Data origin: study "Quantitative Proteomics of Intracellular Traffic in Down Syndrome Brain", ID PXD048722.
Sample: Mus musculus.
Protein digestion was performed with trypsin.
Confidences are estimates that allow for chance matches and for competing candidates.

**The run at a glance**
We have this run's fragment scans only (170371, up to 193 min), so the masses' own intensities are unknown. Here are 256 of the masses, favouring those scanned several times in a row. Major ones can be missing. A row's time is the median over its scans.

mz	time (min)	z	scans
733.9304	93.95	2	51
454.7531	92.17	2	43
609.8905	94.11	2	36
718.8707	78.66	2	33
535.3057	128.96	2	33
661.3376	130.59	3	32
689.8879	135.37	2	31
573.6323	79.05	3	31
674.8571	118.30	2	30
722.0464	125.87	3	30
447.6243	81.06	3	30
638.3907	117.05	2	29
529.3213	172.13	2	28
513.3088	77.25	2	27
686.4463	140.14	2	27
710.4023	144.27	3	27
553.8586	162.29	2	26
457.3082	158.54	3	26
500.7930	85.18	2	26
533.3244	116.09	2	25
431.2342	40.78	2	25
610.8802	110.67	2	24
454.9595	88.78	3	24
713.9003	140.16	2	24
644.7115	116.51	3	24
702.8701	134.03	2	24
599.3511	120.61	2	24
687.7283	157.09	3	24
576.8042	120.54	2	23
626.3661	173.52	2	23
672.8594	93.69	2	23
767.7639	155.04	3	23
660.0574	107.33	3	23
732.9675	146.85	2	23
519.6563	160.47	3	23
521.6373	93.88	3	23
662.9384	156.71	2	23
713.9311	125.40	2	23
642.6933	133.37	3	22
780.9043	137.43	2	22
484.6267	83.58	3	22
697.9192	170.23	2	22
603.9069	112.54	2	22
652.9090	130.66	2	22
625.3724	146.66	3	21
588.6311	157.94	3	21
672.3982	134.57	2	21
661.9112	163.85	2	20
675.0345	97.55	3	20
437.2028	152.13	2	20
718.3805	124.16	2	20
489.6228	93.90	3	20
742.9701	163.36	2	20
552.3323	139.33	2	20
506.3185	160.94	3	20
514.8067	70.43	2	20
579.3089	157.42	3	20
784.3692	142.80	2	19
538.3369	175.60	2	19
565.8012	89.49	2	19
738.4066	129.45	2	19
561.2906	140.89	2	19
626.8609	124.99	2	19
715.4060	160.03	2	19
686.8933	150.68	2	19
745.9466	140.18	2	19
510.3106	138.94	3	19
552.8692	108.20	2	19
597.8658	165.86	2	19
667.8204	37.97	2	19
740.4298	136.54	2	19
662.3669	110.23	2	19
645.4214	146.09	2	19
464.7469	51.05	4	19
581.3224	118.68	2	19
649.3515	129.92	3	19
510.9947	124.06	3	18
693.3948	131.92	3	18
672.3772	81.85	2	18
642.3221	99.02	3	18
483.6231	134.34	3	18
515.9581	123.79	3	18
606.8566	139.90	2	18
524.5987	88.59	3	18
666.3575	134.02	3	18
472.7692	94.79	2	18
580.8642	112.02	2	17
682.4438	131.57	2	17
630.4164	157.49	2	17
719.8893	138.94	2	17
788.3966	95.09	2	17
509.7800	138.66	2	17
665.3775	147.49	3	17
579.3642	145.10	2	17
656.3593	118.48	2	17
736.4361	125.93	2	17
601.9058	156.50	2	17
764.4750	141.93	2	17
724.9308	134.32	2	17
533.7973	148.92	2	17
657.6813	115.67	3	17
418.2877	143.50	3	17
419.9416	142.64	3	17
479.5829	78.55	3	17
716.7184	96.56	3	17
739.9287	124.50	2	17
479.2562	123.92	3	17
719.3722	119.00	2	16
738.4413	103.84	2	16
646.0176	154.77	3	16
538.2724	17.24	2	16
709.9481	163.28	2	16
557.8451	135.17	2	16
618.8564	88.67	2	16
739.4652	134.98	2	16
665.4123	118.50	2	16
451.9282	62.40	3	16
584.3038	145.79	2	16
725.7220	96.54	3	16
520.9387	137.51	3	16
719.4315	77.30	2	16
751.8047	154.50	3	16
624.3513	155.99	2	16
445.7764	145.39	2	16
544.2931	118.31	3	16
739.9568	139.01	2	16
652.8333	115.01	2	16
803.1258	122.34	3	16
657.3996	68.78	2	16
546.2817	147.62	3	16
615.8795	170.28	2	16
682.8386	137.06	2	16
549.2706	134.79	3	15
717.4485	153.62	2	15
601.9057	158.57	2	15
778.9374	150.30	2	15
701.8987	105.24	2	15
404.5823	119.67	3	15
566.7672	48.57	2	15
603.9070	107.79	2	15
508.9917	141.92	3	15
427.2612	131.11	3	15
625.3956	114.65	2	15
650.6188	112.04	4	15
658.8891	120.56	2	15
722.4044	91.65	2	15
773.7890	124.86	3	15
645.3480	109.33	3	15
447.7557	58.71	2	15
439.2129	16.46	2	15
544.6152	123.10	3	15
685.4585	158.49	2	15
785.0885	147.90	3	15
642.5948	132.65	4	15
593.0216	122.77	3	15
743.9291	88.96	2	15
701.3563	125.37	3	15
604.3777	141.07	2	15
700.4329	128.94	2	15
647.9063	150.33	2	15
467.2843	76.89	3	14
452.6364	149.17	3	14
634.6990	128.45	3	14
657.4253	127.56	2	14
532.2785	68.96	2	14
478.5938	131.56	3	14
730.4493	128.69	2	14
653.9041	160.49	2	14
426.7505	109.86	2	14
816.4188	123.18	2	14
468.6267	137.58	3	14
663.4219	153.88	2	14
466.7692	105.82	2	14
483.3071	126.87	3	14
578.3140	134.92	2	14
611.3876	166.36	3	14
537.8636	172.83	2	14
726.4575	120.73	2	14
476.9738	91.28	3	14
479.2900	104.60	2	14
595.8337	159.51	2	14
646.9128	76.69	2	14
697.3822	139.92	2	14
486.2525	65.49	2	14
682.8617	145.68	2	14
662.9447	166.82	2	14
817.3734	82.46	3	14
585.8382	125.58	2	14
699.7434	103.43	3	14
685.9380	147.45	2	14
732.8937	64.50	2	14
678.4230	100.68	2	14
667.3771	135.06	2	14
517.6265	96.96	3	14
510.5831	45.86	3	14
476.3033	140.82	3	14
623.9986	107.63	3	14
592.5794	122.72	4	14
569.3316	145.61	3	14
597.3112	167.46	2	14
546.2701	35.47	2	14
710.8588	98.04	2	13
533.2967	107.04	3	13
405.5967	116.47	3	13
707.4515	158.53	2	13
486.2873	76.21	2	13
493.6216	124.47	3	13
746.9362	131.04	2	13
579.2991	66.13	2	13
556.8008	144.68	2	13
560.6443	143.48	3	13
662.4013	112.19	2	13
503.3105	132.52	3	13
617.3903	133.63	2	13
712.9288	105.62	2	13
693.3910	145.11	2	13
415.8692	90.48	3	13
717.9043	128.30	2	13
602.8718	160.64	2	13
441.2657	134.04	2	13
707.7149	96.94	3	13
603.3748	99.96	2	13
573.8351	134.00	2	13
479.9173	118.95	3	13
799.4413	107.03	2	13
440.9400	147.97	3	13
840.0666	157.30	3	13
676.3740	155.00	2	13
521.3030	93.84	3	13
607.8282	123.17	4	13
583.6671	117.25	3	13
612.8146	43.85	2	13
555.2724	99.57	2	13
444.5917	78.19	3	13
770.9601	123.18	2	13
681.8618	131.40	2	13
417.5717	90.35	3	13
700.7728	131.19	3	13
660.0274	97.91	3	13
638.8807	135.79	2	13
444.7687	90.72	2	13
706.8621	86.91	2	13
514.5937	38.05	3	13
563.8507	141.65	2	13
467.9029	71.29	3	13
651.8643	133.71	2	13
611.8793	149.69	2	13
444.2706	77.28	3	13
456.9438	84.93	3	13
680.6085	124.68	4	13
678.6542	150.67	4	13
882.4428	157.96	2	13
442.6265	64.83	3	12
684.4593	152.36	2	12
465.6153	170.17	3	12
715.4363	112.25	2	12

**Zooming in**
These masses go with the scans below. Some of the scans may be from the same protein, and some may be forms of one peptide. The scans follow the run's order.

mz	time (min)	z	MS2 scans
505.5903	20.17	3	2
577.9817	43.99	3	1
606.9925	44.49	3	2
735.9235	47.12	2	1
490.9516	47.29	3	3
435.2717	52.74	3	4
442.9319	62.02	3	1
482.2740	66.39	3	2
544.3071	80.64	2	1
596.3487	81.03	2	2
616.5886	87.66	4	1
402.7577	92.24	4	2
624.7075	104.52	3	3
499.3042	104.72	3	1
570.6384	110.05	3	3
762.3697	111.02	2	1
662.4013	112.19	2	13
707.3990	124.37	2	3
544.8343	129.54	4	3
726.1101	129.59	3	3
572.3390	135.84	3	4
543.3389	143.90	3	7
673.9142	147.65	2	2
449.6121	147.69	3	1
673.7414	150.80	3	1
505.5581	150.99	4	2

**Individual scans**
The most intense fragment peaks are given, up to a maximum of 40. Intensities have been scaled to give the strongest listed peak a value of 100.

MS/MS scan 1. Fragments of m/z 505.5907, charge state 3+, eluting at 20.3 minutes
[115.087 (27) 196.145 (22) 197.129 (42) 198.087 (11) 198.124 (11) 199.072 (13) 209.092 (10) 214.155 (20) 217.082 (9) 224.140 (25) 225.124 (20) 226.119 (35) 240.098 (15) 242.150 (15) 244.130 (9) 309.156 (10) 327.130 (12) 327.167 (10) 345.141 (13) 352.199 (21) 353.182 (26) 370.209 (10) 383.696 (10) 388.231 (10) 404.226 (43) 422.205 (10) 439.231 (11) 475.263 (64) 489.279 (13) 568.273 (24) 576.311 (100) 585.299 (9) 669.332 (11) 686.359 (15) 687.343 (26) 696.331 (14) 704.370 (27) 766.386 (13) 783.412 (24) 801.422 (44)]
Peak annotations:
  576.31 y6
  475.26 y5
  801.42 y8
  404.23 y4
  226.12 int(QP)
  704.37 y7
  353.18 b3-NH3
  687.34 y7-NH3
  224.14 b2-H2O
  783.41 y8-H2O
  568.27 b5-H2O
  352.20 b3-H2O
  225.12 b2-NH3
  214.16 a2
  242.15 b2
  686.36 y7-H2O
  696.33 b6-H2O
  345.14 int(QSE)
  199.07 int(SE-H2O)
  327.13 int(QSE-H2O)
  198.12 int(QP-CO)
  439.23 b4-H2O
  370.21 b3
  309.16 int(PQT-H2O)
  327.17 int(PQT)
  244.13 int(TAA)
  217.08 int(SE)
Likeliest peptide: QLQSEQPQTAAARS
Estimated probability: 0.99
From: V-type proton ATPase subunit H (Atp6v1h, Q8BVE3)

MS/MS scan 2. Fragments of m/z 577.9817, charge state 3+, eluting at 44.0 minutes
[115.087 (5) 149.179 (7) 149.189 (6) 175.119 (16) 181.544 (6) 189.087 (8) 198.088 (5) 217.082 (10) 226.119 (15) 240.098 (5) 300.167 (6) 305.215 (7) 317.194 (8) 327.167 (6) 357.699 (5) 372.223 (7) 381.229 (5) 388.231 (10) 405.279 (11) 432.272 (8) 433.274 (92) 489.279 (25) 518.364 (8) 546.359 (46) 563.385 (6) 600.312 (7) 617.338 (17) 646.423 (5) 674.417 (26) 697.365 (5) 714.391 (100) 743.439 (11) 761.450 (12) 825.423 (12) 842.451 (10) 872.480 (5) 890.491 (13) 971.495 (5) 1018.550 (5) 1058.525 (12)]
Peak annotations:
  714.39 y7
  433.27 b1
  546.36 b2
  674.42 b3
  489.28 y5
  617.34 y6
  175.12 y1
  226.12 int(QP)
  890.49 b5
  761.45 b4
  825.42 y8-NH3
  1058.53 y10
  743.44 b4-H2O
  405.28 a1
  842.45 y8
  217.08 int(SE)
  388.23 y4
  317.19 y3
  518.36 a2
  189.09 int(SE-CO)
  600.31 y6-NH3
  305.22 whole tag
  327.17 int(PQT)
  300.17 y3-NH3
  357.70 y7²⁺
  646.42 a3
  971.50 y9
  697.37 y7-NH3
  1018.55 b6
  872.48 b5-H2O
Likeliest peptide: [+304.2071]-QLQSEQPQTAAAR
Estimated probability: 0.99
From: V-type proton ATPase subunit H (Atp6v1h, Q8BVE3)

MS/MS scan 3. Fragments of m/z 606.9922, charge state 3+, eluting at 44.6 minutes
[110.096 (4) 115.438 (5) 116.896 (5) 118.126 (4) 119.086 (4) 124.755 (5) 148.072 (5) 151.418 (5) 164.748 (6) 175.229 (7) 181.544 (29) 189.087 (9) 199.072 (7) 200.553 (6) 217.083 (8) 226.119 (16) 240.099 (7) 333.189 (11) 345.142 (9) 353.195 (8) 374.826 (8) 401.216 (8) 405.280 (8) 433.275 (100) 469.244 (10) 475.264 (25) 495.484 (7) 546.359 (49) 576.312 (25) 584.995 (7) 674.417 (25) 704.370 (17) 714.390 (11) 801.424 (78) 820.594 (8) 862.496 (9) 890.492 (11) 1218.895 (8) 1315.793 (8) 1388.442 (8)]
Compared with scan 1, the neutral mass is about 304.20 Da heavier. Recurring here: that scan's y5, y6, y7 and y8. Moved by the same mass: that scan's b2 to 546.36, b3 to 674.42.
Peak annotations:
  433.28 b1
  801.42 y8
  546.36 b2
  576.31 y6
  475.26 y5
  674.42 b3
  704.37 y7
  226.12 int(QP)
  890.49 b5
  333.19 y3
  469.24 int(PQTAA)
  862.50 a5
  345.14 int(QSE)
  189.09 int(SE-CO)
  401.22 y8²⁺
  217.08 int(SE)
  405.28 a1
  199.07 int(SE-H2O)
Likeliest peptide: [+304.2071]-QLQSEQPQTAAARS
Estimated probability: 0.99
From: V-type proton ATPase subunit H (Atp6v1h, Q8BVE3)

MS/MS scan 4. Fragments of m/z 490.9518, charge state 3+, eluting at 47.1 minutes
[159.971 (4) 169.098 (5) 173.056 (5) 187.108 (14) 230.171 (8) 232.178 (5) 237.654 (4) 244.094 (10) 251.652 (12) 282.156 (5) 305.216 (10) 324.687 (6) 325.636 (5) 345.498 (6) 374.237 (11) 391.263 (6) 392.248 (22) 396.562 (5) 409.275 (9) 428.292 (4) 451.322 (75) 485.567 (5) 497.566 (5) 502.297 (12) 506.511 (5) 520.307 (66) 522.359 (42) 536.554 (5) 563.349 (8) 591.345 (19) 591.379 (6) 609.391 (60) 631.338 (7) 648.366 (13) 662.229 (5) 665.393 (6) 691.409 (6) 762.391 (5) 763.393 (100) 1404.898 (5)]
Peak annotations:
  763.39 b5
  451.32 y1
  520.31 b2
  609.39 y3
  522.36 y2
  392.25 b1
  591.35 b3
  187.11 int(VS)
  648.37 b4
  502.30 b2-H2O
  305.22 whole tag
  244.09 int(AGD)
  563.35 a3
  631.34 b4-NH3
  591.38 y3-H2O
  173.06 int(GD)
  169.10 int(VS-H2O)
Likeliest peptide: [+304.2071]-SQAGDVSAK[+304.2071]
Estimated probability: 0.99
From: Arf-GAP with SH3 domain, ANK repeat and PH domain-containing protein 1 (Asap1, Q9QWY8)

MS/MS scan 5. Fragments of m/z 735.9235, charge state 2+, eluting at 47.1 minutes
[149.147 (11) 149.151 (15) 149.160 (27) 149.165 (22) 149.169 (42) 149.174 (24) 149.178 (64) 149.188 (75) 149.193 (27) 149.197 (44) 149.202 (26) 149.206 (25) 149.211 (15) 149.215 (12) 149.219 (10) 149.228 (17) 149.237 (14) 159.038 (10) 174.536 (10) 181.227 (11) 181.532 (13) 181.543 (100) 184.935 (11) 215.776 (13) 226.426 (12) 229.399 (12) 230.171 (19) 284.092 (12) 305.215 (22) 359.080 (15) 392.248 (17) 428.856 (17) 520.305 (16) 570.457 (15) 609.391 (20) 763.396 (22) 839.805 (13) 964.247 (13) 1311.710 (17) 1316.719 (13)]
Same neutral mass as scan 4, in a different charge state and at about the same time. The peaks in common include that scan's b1, b2, b5 and y3.
Peak annotations:
  305.22 whole tag
  763.40 b5
  609.39 y3
  392.25 b1
  520.31 b2
Likeliest peptide: [+304.2071]-SQAGDVSAK[+304.2071]
Estimated probability: 0.90
From: Arf-GAP with SH3 domain, ANK repeat and PH domain-containing protein 1 (Asap1, Q9QWY8)

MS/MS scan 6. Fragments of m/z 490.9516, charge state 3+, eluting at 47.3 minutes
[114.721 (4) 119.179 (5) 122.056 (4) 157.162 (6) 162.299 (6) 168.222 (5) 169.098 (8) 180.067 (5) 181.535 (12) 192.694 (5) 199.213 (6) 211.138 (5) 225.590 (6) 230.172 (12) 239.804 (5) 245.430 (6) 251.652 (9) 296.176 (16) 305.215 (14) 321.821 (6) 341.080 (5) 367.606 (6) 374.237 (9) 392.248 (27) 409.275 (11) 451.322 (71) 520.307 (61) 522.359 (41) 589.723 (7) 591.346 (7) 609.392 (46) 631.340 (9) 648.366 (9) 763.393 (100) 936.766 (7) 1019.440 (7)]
Same neutral mass as scan 5, in a different charge state and at about the same time. The peaks in common include scan 5's b1, b2, b5 and y3.
Peak annotations:
  763.39 b5
  451.32 y1
  520.31 b2
  609.39 y3
  522.36 y2
  392.25 b1
  305.22 whole tag
  631.34 b4-NH3
  648.37 b4
  591.35 b3
Likeliest peptide: [+304.2071]-SQAGDVSAK[+304.2071]
Estimated probability: 0.99
From: Arf-GAP with SH3 domain, ANK repeat and PH domain-containing protein 1 (Asap1, Q9QWY8)

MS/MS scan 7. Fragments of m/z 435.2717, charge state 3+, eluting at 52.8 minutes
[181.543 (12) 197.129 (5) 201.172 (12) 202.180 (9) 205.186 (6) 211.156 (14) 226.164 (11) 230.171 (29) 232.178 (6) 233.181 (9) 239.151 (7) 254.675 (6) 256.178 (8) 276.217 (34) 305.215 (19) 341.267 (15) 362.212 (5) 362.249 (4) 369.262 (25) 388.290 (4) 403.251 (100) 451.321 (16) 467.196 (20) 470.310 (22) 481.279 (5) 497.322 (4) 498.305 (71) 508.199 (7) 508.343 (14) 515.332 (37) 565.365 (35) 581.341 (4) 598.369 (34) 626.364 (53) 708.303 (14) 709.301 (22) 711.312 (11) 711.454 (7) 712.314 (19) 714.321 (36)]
Peak annotations:
  498.31 b4
  626.36 b5
  565.37 y3
  598.37 a5
  369.26 b3
  470.31 a4
  305.22 whole tag
  451.32 y1
  341.27 a3
  508.34 y2
  226.16 y1²⁺
  256.18 b2
  239.15 b2-NH3
  254.68 y2²⁺
  481.28 b4-NH3
Likeliest peptide: RVIEQLGGK[+304.2071]
Estimated probability: 0.99
From: V-type proton ATPase subunit H (Atp6v1h, Q8BVE3)

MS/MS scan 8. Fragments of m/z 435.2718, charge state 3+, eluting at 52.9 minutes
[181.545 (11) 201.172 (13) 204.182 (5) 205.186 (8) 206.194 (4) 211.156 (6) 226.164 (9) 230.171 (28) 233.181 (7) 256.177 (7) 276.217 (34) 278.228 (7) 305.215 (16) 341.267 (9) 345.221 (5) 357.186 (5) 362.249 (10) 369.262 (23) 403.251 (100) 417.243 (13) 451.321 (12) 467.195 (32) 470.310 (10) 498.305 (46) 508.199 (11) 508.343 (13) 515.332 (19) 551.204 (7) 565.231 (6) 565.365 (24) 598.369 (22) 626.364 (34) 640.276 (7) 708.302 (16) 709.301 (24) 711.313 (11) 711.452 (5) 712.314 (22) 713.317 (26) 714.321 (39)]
Same precursor as scan 7 and at about the same time. Recurring here: scan 7's b2, b3, b4, b5, y1, y1²⁺, y2 and y3.
Peak annotations:
  498.31 b4
  626.36 b5
  565.37 y3
  369.26 b3
  598.37 a5
  305.22 whole tag
  508.34 y2
  451.32 y1
  470.31 a4
  226.16 y1²⁺
  341.27 a3
  256.18 b2
Likeliest peptide: RVIEQLGGK[+304.2071]
Estimated probability: 0.99
From: V-type proton ATPase subunit H (Atp6v1h, Q8BVE3)

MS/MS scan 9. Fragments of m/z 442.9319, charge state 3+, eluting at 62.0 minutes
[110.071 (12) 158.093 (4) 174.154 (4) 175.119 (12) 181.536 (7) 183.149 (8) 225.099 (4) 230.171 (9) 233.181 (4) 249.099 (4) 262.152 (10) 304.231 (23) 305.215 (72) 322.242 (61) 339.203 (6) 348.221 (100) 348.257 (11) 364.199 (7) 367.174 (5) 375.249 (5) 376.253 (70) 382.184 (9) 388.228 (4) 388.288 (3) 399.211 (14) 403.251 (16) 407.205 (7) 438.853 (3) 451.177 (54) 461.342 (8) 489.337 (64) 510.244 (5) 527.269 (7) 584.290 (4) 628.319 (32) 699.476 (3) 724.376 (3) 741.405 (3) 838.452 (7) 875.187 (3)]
Peak annotations:
  305.22 whole tag
  376.25 b1
  489.34 b2
  628.32 y5
  399.21 y3
  175.12 y1
  110.07 immonium H
  348.26 a1
  262.15 y2
  382.18 y3-NH3
  461.34 a2
  838.45 y7
  527.27 y4
  367.17 int(TQH)
  510.24 y4-NH3
  158.09 y1-NH3
  699.48 b4
  724.38 y6-NH3
  741.41 y6
Likeliest peptide: [+304.2071]-ALPITQHSR
Estimated probability: 0.99
From: Pre-mRNA-splicing factor SYF1 (Xab2, Q9DCD2)

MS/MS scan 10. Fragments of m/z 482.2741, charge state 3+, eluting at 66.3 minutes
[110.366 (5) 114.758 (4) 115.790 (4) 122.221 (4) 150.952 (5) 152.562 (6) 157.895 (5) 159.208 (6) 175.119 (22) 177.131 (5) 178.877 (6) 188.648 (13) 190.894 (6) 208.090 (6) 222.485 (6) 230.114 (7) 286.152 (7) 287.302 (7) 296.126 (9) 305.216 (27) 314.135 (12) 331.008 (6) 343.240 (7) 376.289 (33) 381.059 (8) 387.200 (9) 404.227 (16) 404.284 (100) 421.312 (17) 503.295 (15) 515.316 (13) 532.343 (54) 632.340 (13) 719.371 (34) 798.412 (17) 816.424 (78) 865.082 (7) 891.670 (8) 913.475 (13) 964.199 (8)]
Peak annotations:
  404.28 b1
  816.42 y7
  532.34 b2
  719.37 y6
  376.29 a1
  305.22 whole tag
  175.12 y1
  798.41 y7-H2O
  404.23 y3
  503.30 y4
  913.48 y8
  632.34 y5
  515.32 b2-NH3
  314.14 int(PSE)
  296.13 int(PSE-H2O)
  387.20 y3-NH3
  230.11 int(TQ)
  286.15 y2-NH3
Likeliest peptide: [+304.2071]-VQPPSEVTQR
Estimated probability: 0.99
From: Arf-GAP with SH3 domain, ANK repeat and PH domain-containing protein 1 (Asap1, Q9QWY8)

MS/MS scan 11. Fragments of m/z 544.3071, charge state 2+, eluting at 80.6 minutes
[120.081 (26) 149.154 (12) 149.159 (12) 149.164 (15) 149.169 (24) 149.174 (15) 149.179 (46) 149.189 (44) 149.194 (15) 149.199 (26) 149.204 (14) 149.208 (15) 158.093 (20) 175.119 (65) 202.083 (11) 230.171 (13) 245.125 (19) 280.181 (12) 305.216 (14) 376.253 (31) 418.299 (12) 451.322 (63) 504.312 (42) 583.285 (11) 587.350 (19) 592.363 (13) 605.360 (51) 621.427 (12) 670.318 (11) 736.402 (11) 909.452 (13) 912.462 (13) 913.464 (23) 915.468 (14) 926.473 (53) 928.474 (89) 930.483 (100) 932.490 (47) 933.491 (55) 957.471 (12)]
Peak annotations:
  175.12 y1
  120.08 immonium F
  158.09 y1-NH3
  245.13 y2-NH3
  305.22 whole tag
  592.36 b3
  418.30 b1
  583.29 y5
  670.32 y6
Likeliest peptide: [+304.2071]-LSSFSSR
Estimated probability: 0.95
From: Arf-GAP with SH3 domain, ANK repeat and PH domain-containing protein 1 (Asap1, Q9QWY8)

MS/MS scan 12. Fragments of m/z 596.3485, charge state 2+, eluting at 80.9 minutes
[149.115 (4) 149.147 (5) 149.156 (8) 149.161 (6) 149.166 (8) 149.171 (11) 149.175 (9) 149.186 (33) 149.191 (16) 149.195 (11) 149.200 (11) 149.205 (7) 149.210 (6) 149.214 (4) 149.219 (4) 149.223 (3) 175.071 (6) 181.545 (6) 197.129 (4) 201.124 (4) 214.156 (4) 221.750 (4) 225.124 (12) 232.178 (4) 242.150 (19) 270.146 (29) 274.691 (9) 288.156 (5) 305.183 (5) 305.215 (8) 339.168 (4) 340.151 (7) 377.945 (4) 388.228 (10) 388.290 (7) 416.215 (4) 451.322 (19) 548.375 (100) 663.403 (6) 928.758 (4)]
Peak annotations:
  548.38 y2
  270.15 b3-H2O
  451.32 y1
  305.22 whole tag
  175.07 b2
  663.40 y3
  288.16 b3
  416.22 b4
Likeliest peptide: SSLQLDPK[+304.2071]
Estimated probability: 0.99
From: Arf-GAP with SH3 domain, ANK repeat and PH domain-containing protein 1 (Asap1, Q9QWY8)

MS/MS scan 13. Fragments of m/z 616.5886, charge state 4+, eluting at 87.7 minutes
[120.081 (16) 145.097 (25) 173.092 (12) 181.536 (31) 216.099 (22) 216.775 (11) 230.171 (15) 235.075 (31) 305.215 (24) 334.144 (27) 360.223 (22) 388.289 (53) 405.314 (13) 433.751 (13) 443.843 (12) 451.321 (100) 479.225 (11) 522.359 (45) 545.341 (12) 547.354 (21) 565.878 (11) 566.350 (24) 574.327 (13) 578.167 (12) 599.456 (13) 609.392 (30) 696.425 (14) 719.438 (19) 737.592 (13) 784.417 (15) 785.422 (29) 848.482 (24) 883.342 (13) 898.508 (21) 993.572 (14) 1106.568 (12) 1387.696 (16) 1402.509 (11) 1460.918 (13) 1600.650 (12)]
Peak annotations:
  451.32 y1
  522.36 y2
  609.39 y3
  145.10 a2
  305.22 whole tag
  360.22 b4²⁺
  719.44 b4
  120.08 immonium F
  696.43 y4
  574.33 b8-H2O²⁺
  173.09 b2
Likeliest peptide: TANK[+304.2071]FEGLSQQASTSSAK[+304.2071]
Estimated probability: 0.90
From: Arf-GAP with SH3 domain, ANK repeat and PH domain-containing protein 1 (Asap1, Q9QWY8)

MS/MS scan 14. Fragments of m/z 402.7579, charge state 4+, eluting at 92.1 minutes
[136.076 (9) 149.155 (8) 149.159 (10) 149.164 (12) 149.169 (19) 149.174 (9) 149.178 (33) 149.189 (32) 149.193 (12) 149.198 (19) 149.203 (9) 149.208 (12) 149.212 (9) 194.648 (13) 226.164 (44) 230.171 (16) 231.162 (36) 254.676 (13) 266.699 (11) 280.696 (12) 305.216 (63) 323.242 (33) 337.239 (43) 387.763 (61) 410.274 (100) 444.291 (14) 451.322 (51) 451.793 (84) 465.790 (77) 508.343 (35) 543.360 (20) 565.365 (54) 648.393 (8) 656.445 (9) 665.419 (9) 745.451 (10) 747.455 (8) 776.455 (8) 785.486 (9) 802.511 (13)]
Compared with scan 8, this peptide measures about 304.21 Da heavier. Shared peaks include scan 8's y1, y1²⁺, y2 and y3. Shifted by that mass: scan 8's b4 to 802.51.
Peak annotations:
  465.79 b5²⁺
  305.22 whole tag
  565.37 y3
  451.32 y1
  226.16 y1²⁺
  337.24 b3²⁺
  231.16 b1²⁺
  508.34 y2
  543.36 b2-NH3
  254.68 y2²⁺
  802.51 b4
  280.70 b2²⁺
  656.45 b3-NH3
  785.49 b4-NH3
Likeliest peptide: [+304.2071]-RVIEQLGGK[+304.2071]
Estimated probability: 0.99
From: V-type proton ATPase subunit H (Atp6v1h, Q8BVE3)

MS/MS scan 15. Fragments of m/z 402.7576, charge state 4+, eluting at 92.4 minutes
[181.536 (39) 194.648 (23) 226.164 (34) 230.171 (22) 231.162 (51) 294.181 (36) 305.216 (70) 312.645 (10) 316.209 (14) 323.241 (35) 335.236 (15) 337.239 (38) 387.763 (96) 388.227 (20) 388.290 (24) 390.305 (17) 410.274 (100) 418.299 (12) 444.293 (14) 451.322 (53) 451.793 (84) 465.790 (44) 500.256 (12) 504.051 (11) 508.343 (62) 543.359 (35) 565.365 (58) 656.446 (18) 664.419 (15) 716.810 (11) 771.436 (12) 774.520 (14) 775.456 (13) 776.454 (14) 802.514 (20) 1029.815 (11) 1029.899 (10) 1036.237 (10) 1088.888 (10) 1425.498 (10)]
The same precursor as scan 14 and at about the same time. The peaks in common include scan 14's b1²⁺, b3²⁺, b4, b5²⁺, y1, y1²⁺, y2 and y3.
Peak annotations:
  305.22 whole tag
  508.34 y2
  565.37 y3
  451.32 y1
  231.16 b1²⁺
  465.79 b5²⁺
  337.24 b3²⁺
  543.36 b2-NH3
  226.16 y1²⁺
  802.51 b4
  656.45 b3-NH3
  774.52 a4
Likeliest peptide: [+304.2071]-RVIEQLGGK[+304.2071]
Estimated probability: 0.99
From: V-type proton ATPase subunit H (Atp6v1h, Q8BVE3)

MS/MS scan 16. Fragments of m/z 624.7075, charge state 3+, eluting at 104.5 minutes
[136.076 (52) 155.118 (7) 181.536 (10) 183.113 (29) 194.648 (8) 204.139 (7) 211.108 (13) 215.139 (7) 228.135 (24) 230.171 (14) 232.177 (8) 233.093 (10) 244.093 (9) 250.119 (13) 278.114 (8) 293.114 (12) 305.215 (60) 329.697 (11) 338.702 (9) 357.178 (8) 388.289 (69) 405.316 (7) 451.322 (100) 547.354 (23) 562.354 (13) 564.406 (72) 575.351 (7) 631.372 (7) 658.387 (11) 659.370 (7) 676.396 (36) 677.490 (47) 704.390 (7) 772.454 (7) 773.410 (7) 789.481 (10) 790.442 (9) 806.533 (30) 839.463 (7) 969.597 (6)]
Peak annotations:
  451.32 y1
  564.41 y2
  305.22 whole tag
  136.08 immonium Y
  677.49 y3
  676.40 int(NEK[+304.2071])
  806.53 y4
  228.14 b2
  547.35 int(K[+304.2071]N)
  211.11 b2-NH3
  250.12 int(NY-CO)
  562.35 int(EK[+304.2071])
  293.11 int(YE)
  658.39 int(NEK[+304.2071]-H2O)
  789.48 b4
  244.09 int(NE)
  790.44 int(NEK[+304.2071]N)
  278.11 int(NY)
  357.18 b3
  772.45 b4-NH3
  839.46 int(EK[+304.2071]NY)
  969.60 y5
Likeliest peptide: LNEK[+304.2071]NYELLK[+304.2071]
Estimated probability: 0.99
From: V-type proton ATPase subunit H (Atp6v1h, Q8BVE3)

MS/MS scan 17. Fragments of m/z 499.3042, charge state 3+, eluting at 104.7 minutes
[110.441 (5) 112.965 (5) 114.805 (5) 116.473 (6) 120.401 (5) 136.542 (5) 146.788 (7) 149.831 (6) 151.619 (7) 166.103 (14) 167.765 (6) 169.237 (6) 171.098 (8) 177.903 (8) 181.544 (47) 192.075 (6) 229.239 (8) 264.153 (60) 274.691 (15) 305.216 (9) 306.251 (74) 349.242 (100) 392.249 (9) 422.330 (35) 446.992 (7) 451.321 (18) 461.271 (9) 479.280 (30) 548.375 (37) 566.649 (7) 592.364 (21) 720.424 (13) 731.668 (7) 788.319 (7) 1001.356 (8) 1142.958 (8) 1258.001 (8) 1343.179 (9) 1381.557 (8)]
Compared with scan 12, this peptide measures about 304.21 Da heavier. The peaks in common include that scan's y1 and y2. Moved by the same mass: that scan's b2 to 479.28, b3 to 592.36, b4 to 720.42.
Peak annotations:
  548.38 y2
  479.28 b2
  592.36 b3
  451.32 y1
  274.69 y2²⁺
  720.42 b4
  461.27 b2-H2O
  392.25 b1
  305.22 whole tag
Likeliest peptide: [+304.2071]-SSLQLDPK[+304.2071]
Estimated probability: 0.99
From: Arf-GAP with SH3 domain, ANK repeat and PH domain-containing protein 1 (Asap1, Q9QWY8)

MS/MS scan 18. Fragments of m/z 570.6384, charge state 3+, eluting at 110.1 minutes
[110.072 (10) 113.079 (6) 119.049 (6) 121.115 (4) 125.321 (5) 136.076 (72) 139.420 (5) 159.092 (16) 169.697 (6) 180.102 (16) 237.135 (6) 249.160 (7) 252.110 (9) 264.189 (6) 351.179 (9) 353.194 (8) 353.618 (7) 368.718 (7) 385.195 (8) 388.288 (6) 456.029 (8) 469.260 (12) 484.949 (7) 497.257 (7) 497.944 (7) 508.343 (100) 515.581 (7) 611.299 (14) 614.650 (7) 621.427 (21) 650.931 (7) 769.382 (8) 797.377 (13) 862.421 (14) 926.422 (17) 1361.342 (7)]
Peak annotations:
  508.34 y2
  136.08 immonium Y
  621.43 y3
  926.42 b7
  159.09 immonium W
  611.30 b5
  862.42 b7-CH4SO
  797.38 b6
  469.26 a4
  110.07 immonium H
  252.11 int(HN)
  351.18 int(VHN)
  769.38 a6
  497.26 b4
  237.14 int(VH)
Likeliest peptide: LM[+15.9949]VHNWEYLGK[+304.2071]
Estimated probability: 0.98
From: V-type proton ATPase subunit H (Atp6v1h, Q8BVE3)

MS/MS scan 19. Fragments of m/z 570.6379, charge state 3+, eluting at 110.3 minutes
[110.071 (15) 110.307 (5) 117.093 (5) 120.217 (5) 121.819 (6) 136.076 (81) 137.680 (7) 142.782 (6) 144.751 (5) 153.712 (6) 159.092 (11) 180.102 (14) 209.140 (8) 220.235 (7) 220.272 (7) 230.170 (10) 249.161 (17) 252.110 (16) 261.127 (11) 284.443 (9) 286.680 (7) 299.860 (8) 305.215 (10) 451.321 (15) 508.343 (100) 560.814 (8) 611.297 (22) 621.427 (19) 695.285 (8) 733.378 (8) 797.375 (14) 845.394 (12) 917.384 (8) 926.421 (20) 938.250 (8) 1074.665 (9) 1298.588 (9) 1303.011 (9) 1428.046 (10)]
The same precursor as scan 18 and at about the same time. The peaks in common include that scan's b5, b6, b7, y2 and y3.
Peak annotations:
  508.34 y2
  136.08 immonium Y
  611.30 b5
  926.42 b7
  621.43 y3
  252.11 int(HN)
  451.32 y1
  110.07 immonium H
  797.38 b6
  261.13 b2
  159.09 immonium W
  305.22 whole tag
  733.38 b6-CH4SO
Likeliest peptide: LM[+15.9949]VHNWEYLGK[+304.2071]
Estimated probability: 0.99
From: V-type proton ATPase subunit H (Atp6v1h, Q8BVE3)

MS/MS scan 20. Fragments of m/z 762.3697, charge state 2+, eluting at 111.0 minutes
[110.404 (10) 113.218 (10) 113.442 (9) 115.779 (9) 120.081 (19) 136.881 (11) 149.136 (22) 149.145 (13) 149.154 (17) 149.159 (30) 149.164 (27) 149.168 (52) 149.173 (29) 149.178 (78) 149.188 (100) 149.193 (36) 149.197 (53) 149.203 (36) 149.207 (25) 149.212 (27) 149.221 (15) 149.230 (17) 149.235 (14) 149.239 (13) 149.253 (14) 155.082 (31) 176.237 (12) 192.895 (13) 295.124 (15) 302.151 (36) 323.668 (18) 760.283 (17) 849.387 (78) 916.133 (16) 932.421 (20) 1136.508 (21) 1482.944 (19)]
Peak annotations: none
Likeliest peptide: none found

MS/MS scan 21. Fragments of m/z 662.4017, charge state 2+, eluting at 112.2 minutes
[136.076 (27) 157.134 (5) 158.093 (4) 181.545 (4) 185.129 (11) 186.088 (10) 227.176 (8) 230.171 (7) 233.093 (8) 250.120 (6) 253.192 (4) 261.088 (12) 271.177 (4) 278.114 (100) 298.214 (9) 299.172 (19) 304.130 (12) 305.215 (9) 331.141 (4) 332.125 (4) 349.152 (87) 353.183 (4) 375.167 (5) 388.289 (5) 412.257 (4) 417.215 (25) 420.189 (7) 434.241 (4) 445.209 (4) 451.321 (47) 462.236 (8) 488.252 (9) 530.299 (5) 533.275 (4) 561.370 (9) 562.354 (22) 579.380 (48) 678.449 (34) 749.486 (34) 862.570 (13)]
Peak annotations:
  278.11 b2
  349.15 b3
  579.38 y2
  451.32 y1
  678.45 y3
  749.49 y4
  136.08 immonium Y
  562.35 y2-NH3
  299.17 int(NAL)
  862.57 y5
  261.09 b2-NH3
  185.13 int(AL)
  186.09 int(NA)
  305.22 whole tag
  561.37 y2-H2O
  298.21 int(ALL)
  462.24 b4
  227.18 int(LL)
  250.12 a2
  157.13 int(AL-CO)
  434.24 a4
  332.13 b3-NH3
  445.21 b4-NH3
  331.14 b3-H2O
  158.09 int(NA-CO)
  412.26 int(NALL)
Likeliest peptide: YNALLAVQK[+304.2071]
Estimated probability: 0.99
From: V-type proton ATPase subunit H (Atp6v1h, Q8BVE3)

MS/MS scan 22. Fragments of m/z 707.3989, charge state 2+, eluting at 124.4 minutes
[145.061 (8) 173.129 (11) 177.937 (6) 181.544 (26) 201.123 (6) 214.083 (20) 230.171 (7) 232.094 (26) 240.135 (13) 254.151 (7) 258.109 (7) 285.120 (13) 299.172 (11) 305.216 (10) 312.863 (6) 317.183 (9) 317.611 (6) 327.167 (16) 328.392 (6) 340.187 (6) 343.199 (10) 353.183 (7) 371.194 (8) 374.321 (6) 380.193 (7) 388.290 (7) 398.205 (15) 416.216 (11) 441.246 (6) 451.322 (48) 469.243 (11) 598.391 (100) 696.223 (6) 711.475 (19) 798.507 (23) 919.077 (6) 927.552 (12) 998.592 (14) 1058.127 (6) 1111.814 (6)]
Peak annotations:
  598.39 y2
  451.32 y1
  232.09 b3
  798.51 y4
  214.08 b3-H2O
  711.48 y3
  327.17 b4-H2O
  398.21 b5-H2O
  998.59 y6
  927.55 y5
  173.13 int(SL-CO)
  469.24 b6-H2O
  416.22 b5
  305.22 whole tag
  343.20 int(SLAA)
  145.06 b2
  201.12 int(SL)
Likeliest peptide: SGSLAAESIFK[+304.2071]
Estimated probability: 0.99
From: Electron transfer flavoprotein-ubiquinone oxidoreductase, mitochondrial (Etfdh, Q921G7)

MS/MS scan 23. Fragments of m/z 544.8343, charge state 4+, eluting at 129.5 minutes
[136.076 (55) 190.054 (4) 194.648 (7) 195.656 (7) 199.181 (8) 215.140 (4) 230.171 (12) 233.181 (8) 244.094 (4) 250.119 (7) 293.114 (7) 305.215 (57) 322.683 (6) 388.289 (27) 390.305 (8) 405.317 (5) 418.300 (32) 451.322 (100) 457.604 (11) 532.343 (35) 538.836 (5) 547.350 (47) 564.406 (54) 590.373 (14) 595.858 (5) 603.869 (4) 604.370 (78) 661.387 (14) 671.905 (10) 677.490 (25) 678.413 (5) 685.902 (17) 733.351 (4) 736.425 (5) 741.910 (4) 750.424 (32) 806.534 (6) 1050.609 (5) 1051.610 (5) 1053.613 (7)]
Compared with scan 16, the neutral mass is about 304.21 Da heavier. The peaks in common include that scan's y1, y2, y3 and y4. Shifted by that mass: that scan's b2 to 532.34, b3 to 661.39.
Peak annotations:
  451.32 y1
  604.37 b5²⁺
  305.22 whole tag
  136.08 immonium Y
  564.41 y2
  547.35 b4²⁺
  532.34 b2
  750.42 b7²⁺
  418.30 b1
  677.49 y3
  685.90 b6²⁺
  661.39 b3
  390.31 a1
  293.11 int(YE)
  806.53 y4
  538.84 b4-NH3²⁺
  595.86 b5-NH3²⁺
  741.91 b7-NH3²⁺
  244.09 int(NE)
Likeliest peptide: [+304.2071]-LNEK[+304.2071]NYELLK[+304.2071]
Estimated probability: 0.99
From: V-type proton ATPase subunit H (Atp6v1h, Q8BVE3)

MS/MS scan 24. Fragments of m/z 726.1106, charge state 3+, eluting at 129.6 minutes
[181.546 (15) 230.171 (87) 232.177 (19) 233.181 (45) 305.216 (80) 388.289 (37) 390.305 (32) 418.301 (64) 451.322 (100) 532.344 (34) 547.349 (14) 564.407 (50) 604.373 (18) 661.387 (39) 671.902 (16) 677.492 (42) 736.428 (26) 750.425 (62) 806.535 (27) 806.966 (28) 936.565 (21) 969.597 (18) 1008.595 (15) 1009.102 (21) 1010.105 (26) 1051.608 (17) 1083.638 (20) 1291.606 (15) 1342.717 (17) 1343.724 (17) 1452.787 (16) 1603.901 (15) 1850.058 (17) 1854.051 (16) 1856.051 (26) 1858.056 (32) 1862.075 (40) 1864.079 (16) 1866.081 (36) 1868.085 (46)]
Same neutral mass as scan 23, in a different charge state and at about the same time. Shared peaks include scan 23's b3, b4²⁺, b5²⁺, b7²⁺, y1, y2, y3 and y4.
Peak annotations:
  451.32 y1
  305.22 whole tag
  418.30 b1
  750.43 b7²⁺
  564.41 y2
  677.49 y3
  661.39 b3
  532.34 b2
  390.31 a1
  806.97 b8²⁺
  806.54 y4
  1083.64 y6
  604.37 b5²⁺
  969.60 y5
  547.35 b4²⁺
Likeliest peptide: [+304.2071]-LNEK[+304.2071]NYELLK[+304.2071]
Estimated probability: 0.99
From: V-type proton ATPase subunit H (Atp6v1h, Q8BVE3)

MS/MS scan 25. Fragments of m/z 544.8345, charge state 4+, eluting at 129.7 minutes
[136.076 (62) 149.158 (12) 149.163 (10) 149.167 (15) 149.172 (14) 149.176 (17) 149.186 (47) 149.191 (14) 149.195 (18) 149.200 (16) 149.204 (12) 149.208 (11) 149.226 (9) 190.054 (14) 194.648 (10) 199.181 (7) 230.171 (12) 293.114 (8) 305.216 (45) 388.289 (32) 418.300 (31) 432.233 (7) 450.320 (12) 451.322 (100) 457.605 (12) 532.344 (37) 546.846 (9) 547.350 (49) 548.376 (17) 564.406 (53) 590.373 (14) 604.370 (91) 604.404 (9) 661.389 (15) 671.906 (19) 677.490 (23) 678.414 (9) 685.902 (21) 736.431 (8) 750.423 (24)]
The same precursor as scan 23 and at about the same time. Recurring here: scan 23's b3, b4²⁺, b5²⁺, b6²⁺, b7²⁺, y1, y2 and y3.
Peak annotations:
  451.32 y1
  604.37 b5²⁺
  136.08 immonium Y
  564.41 y2
  547.35 b4²⁺
  305.22 whole tag
  532.34 b2
  418.30 b1
  750.42 b7²⁺
  677.49 y3
  685.90 b6²⁺
  661.39 b3
  293.11 int(YE)
Likeliest peptide: [+304.2071]-LNEK[+304.2071]NYELLK[+304.2071]
Estimated probability: 0.99
From: V-type proton ATPase subunit H (Atp6v1h, Q8BVE3)

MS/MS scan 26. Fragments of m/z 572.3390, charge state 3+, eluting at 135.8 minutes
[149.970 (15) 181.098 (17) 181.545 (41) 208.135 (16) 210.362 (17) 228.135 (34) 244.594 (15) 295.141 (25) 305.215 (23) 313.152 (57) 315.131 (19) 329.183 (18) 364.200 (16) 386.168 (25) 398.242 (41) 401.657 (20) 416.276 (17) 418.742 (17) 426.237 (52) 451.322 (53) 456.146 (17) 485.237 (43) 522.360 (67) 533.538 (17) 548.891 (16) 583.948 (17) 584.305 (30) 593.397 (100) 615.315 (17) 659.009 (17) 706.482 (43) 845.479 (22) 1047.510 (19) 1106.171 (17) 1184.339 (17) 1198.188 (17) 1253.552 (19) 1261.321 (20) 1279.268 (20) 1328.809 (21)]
Peak annotations:
  593.40 y3
  522.36 y2
  313.15 int(PTN)
  451.32 y1
  426.24 int(PTNI)
  485.24 b6
  706.48 y4
  228.14 b3
  584.31 b7
  295.14 int(PTN-H2O)
  305.22 whole tag
  329.18 int(TNI)
Likeliest peptide: GAVDAAVPTNIIAAK[+304.2071]
Estimated probability: 0.99
From: V-type proton ATPase subunit H (Atp6v1h, Q8BVE3)

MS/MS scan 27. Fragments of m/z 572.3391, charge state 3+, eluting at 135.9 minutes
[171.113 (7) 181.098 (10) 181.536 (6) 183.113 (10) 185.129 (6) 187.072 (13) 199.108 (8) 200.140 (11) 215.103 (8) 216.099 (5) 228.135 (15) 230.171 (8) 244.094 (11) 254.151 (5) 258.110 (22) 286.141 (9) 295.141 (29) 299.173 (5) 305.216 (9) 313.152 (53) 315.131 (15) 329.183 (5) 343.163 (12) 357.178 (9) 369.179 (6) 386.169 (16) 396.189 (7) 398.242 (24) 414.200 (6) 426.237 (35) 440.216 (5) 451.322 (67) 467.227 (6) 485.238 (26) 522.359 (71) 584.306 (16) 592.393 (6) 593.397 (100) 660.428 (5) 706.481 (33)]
Same precursor as scan 26 and at about the same time. Shared peaks include that scan's b3, b6, b7, y1, y2, y3 and y4.
Peak annotations:
  593.40 y3
  522.36 y2
  451.32 y1
  313.15 int(PTN)
  426.24 int(PTNI)
  706.48 y4
  295.14 int(PTN-H2O)
  485.24 b6
  258.11 int(DAA)
  584.31 b7
  228.14 b3
  187.07 int(DA)
  343.16 b4
  200.14 a3
  181.10 int(PT-H2O)
  286.14 int(AVD)
  305.22 whole tag
  357.18 int(AVDA)
  215.10 int(VD)
  199.11 int(PT)
  171.11 int(AV)
  396.19 b5-H2O
  414.20 b5
  467.23 b6-H2O
  185.13 int(IA)
  216.10 int(TN)
  329.18 int(TNI)
Likeliest peptide: GAVDAAVPTNIIAAK[+304.2071]
Estimated probability: 0.99
From: V-type proton ATPase subunit H (Atp6v1h, Q8BVE3)

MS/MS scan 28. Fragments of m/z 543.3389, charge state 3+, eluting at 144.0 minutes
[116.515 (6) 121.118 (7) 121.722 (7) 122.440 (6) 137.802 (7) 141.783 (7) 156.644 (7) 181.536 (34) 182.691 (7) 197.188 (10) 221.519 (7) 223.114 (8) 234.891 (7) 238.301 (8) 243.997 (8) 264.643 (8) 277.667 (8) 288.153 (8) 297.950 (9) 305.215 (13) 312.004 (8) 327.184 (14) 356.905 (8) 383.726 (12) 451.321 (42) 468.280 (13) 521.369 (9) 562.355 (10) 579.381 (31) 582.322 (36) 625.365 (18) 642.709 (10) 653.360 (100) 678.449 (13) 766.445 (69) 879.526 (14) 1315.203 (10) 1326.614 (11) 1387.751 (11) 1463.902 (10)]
Against scan 21, this peptide measures about 304.21 Da heavier. The peaks in common include that scan's y1, y2 and y3. Shifted by that mass: scan 21's b2 to 582.32, b3 to 653.36, b4 to 766.45.
Peak annotations:
  653.36 b3
  766.45 b4
  451.32 y1
  582.32 b2
  579.38 y2
  625.37 a3
  879.53 b5
  305.22 whole tag
  468.28 b1
  678.45 y3
  562.36 y2-NH3
Likeliest peptide: [+304.2071]-YNALLAVQK[+304.2071]
Estimated probability: 0.99
From: V-type proton ATPase subunit H (Atp6v1h, Q8BVE3)

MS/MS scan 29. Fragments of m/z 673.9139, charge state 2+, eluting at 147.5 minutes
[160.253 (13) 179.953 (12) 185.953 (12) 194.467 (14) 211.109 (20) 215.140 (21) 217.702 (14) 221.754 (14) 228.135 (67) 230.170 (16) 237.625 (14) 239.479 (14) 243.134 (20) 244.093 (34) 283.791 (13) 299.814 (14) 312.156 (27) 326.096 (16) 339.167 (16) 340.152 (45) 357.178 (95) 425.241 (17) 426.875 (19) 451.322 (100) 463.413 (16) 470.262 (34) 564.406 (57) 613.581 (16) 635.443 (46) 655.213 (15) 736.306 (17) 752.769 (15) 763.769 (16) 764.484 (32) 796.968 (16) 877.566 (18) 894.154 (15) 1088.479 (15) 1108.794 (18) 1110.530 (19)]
Peak annotations:
  451.32 y1
  357.18 b3
  228.14 b2
  564.41 y2
  635.44 y3
  340.15 b3-NH3
  470.26 b4
  244.09 int(NE)
  764.48 y4
  215.14 int(EL-CO)
  211.11 b2-NH3
  243.13 int(EL)
  877.57 y5
  339.17 b3-H2O
Likeliest peptide: LNELLEAIK[+304.2071]
Estimated probability: 0.99
From: Arf-GAP with SH3 domain, ANK repeat and PH domain-containing protein 1 (Asap1, Q9QWY8)

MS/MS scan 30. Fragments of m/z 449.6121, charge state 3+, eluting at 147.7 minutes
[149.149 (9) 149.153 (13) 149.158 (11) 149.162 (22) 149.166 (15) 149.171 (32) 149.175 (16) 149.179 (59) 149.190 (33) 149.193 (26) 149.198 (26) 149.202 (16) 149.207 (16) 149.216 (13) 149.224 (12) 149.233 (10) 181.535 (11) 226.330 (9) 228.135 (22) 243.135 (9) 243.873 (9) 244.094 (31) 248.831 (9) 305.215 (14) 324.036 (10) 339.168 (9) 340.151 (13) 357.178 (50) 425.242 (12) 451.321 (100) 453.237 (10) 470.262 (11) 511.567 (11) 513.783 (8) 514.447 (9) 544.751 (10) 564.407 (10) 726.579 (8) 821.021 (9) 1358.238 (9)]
Same neutral mass as scan 29, in a different charge state and at about the same time. Shared peaks include scan 29's b2, b3, b4, y1 and y2.
Peak annotations:
  451.32 y1
  357.18 b3
  228.14 b2
  305.22 whole tag
  340.15 b3-NH3
  470.26 b4
  564.41 y2
  453.24 b4-NH3
  339.17 b3-H2O
Likeliest peptide: LNELLEAIK[+304.2071]
Estimated probability: 0.99
From: Arf-GAP with SH3 domain, ANK repeat and PH domain-containing protein 1 (Asap1, Q9QWY8)

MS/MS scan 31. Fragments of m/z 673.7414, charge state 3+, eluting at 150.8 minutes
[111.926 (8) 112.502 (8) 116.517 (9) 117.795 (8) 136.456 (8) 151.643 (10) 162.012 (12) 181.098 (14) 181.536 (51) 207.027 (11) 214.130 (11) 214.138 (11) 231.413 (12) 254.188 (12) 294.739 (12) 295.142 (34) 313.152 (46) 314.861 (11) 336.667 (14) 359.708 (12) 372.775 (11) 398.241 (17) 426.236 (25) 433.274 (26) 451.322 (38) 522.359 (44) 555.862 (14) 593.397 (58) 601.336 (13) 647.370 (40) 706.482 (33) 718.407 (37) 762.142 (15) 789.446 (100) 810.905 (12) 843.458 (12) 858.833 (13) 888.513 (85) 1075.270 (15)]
Compared with scan 27, this peptide measures about 304.21 Da heavier. Recurring here: that scan's y1, y2, y3 and y4. Shifted by that mass: that scan's b4 to 647.37, b5 to 718.41, b6 to 789.45, b7 to 888.51.
Peak annotations:
  789.45 b6
  888.51 b7
  593.40 y3
  313.15 int(PTN)
  522.36 y2
  647.37 b4
  451.32 y1
  718.41 b5
  295.14 int(PTN-H2O)
  706.48 y4
  433.27 b2
  426.24 int(PTNI)
Likeliest peptide: [+304.2071]-GAVDAAVPTNIIAAK[+304.2071]
Estimated probability: 0.99
From: V-type proton ATPase subunit H (Atp6v1h, Q8BVE3)

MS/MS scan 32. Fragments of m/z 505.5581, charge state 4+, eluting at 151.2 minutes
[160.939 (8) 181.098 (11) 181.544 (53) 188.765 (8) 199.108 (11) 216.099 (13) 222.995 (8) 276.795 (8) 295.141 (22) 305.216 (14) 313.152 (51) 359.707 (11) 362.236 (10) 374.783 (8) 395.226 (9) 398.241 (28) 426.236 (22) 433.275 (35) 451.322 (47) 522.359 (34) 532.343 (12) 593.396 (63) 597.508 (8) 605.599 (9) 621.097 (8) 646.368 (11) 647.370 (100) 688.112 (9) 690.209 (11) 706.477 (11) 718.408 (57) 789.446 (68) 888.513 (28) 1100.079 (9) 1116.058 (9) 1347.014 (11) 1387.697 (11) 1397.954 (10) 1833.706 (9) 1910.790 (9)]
The same neutral mass as scan 31, in a different charge state and at about the same time. Recurring here: scan 31's b4, b5, b6, b7, y1, y2, y3 and y4.
Peak annotations:
  647.37 b4
  789.45 b6
  593.40 y3
  718.41 b5
  313.15 int(PTN)
  451.32 y1
  433.28 b2
  522.36 y2
  888.51 b7
  426.24 int(PTNI)
  295.14 int(PTN-H2O)
  305.22 whole tag
  216.10 int(TN)
  532.34 b3
  199.11 int(PT)
  181.10 int(PT-H2O)
  706.48 y4
  362.24 b1
Likeliest peptide: [+304.2071]-GAVDAAVPTNIIAAK[+304.2071]
Estimated probability: 0.99
From: V-type proton ATPase subunit H (Atp6v1h, Q8BVE3)

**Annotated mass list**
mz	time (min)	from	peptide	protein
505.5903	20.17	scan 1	QLQSEQPQTAAARS	Atp6v1h
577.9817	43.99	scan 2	[+304.2071]-QLQSEQPQTAAAR	Atp6v1h
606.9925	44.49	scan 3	[+304.2071]-QLQSEQPQTAAARS	Atp6v1h
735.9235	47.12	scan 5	[+304.2071]-SQAGDVSAK[+304.2071]	Asap1
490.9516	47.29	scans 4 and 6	[+304.2071]-SQAGDVSAK[+304.2071]	Asap1
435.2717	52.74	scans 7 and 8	RVIEQLGGK[+304.2071]	Atp6v1h
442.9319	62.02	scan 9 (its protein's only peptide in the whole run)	[+304.2071]-ALPITQHSR	Xab2 (rests on one peptide)
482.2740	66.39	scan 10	[+304.2071]-VQPPSEVTQR	Asap1
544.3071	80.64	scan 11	[+304.2071]-LSSFSSR	Asap1
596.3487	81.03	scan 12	SSLQLDPK[+304.2071]	Asap1
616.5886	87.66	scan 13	TANK[+304.2071]FEGLSQQASTSSAK[+304.2071]	Asap1
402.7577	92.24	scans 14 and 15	[+304.2071]-RVIEQLGGK[+304.2071]	Atp6v1h
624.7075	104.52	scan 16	LNEK[+304.2071]NYELLK[+304.2071]	Atp6v1h
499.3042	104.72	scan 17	[+304.2071]-SSLQLDPK[+304.2071]	Asap1
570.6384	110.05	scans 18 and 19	LM[+15.9949]VHNWEYLGK[+304.2071]	Atp6v1h
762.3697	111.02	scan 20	not assigned	-
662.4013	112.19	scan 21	YNALLAVQK[+304.2071]	Atp6v1h
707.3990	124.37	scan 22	SGSLAAESIFK[+304.2071]	Etfdh
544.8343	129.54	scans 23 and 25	[+304.2071]-LNEK[+304.2071]NYELLK[+304.2071]	Atp6v1h
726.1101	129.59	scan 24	[+304.2071]-LNEK[+304.2071]NYELLK[+304.2071]	Atp6v1h
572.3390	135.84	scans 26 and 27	GAVDAAVPTNIIAAK[+304.2071]	Atp6v1h
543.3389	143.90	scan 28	[+304.2071]-YNALLAVQK[+304.2071]	Atp6v1h
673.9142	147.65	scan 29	LNELLEAIK[+304.2071]	Asap1
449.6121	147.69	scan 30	LNELLEAIK[+304.2071]	Asap1
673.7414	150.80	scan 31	[+304.2071]-GAVDAAVPTNIIAAK[+304.2071]	Atp6v1h
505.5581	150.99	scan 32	[+304.2071]-GAVDAAVPTNIIAAK[+304.2071]	Atp6v1h

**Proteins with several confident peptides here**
- Scans 1, 2, 3, 7, 8, 14, 15, 16, 18, 19, 21, 23, 24, 25, 26, 27, 28, 31 and 32: 7 peptides of V-type proton ATPase subunit H (Atp6v1h, Q8BVE3). These scans cover residues 8-22, 383-392, 426-434 and 450-483 of its 483 residues.
- Scans 4, 5, 6, 10, 11, 12, 13, 17, 29 and 30: 6 peptides of Arf-GAP with SH3 domain, ANK repeat and PH domain-containing protein 1 (Asap1, Q9QWY8). These scans cover residues 8-14, 295-302, 579-587, 884-901 and 1020-1038 of its 1147 residues.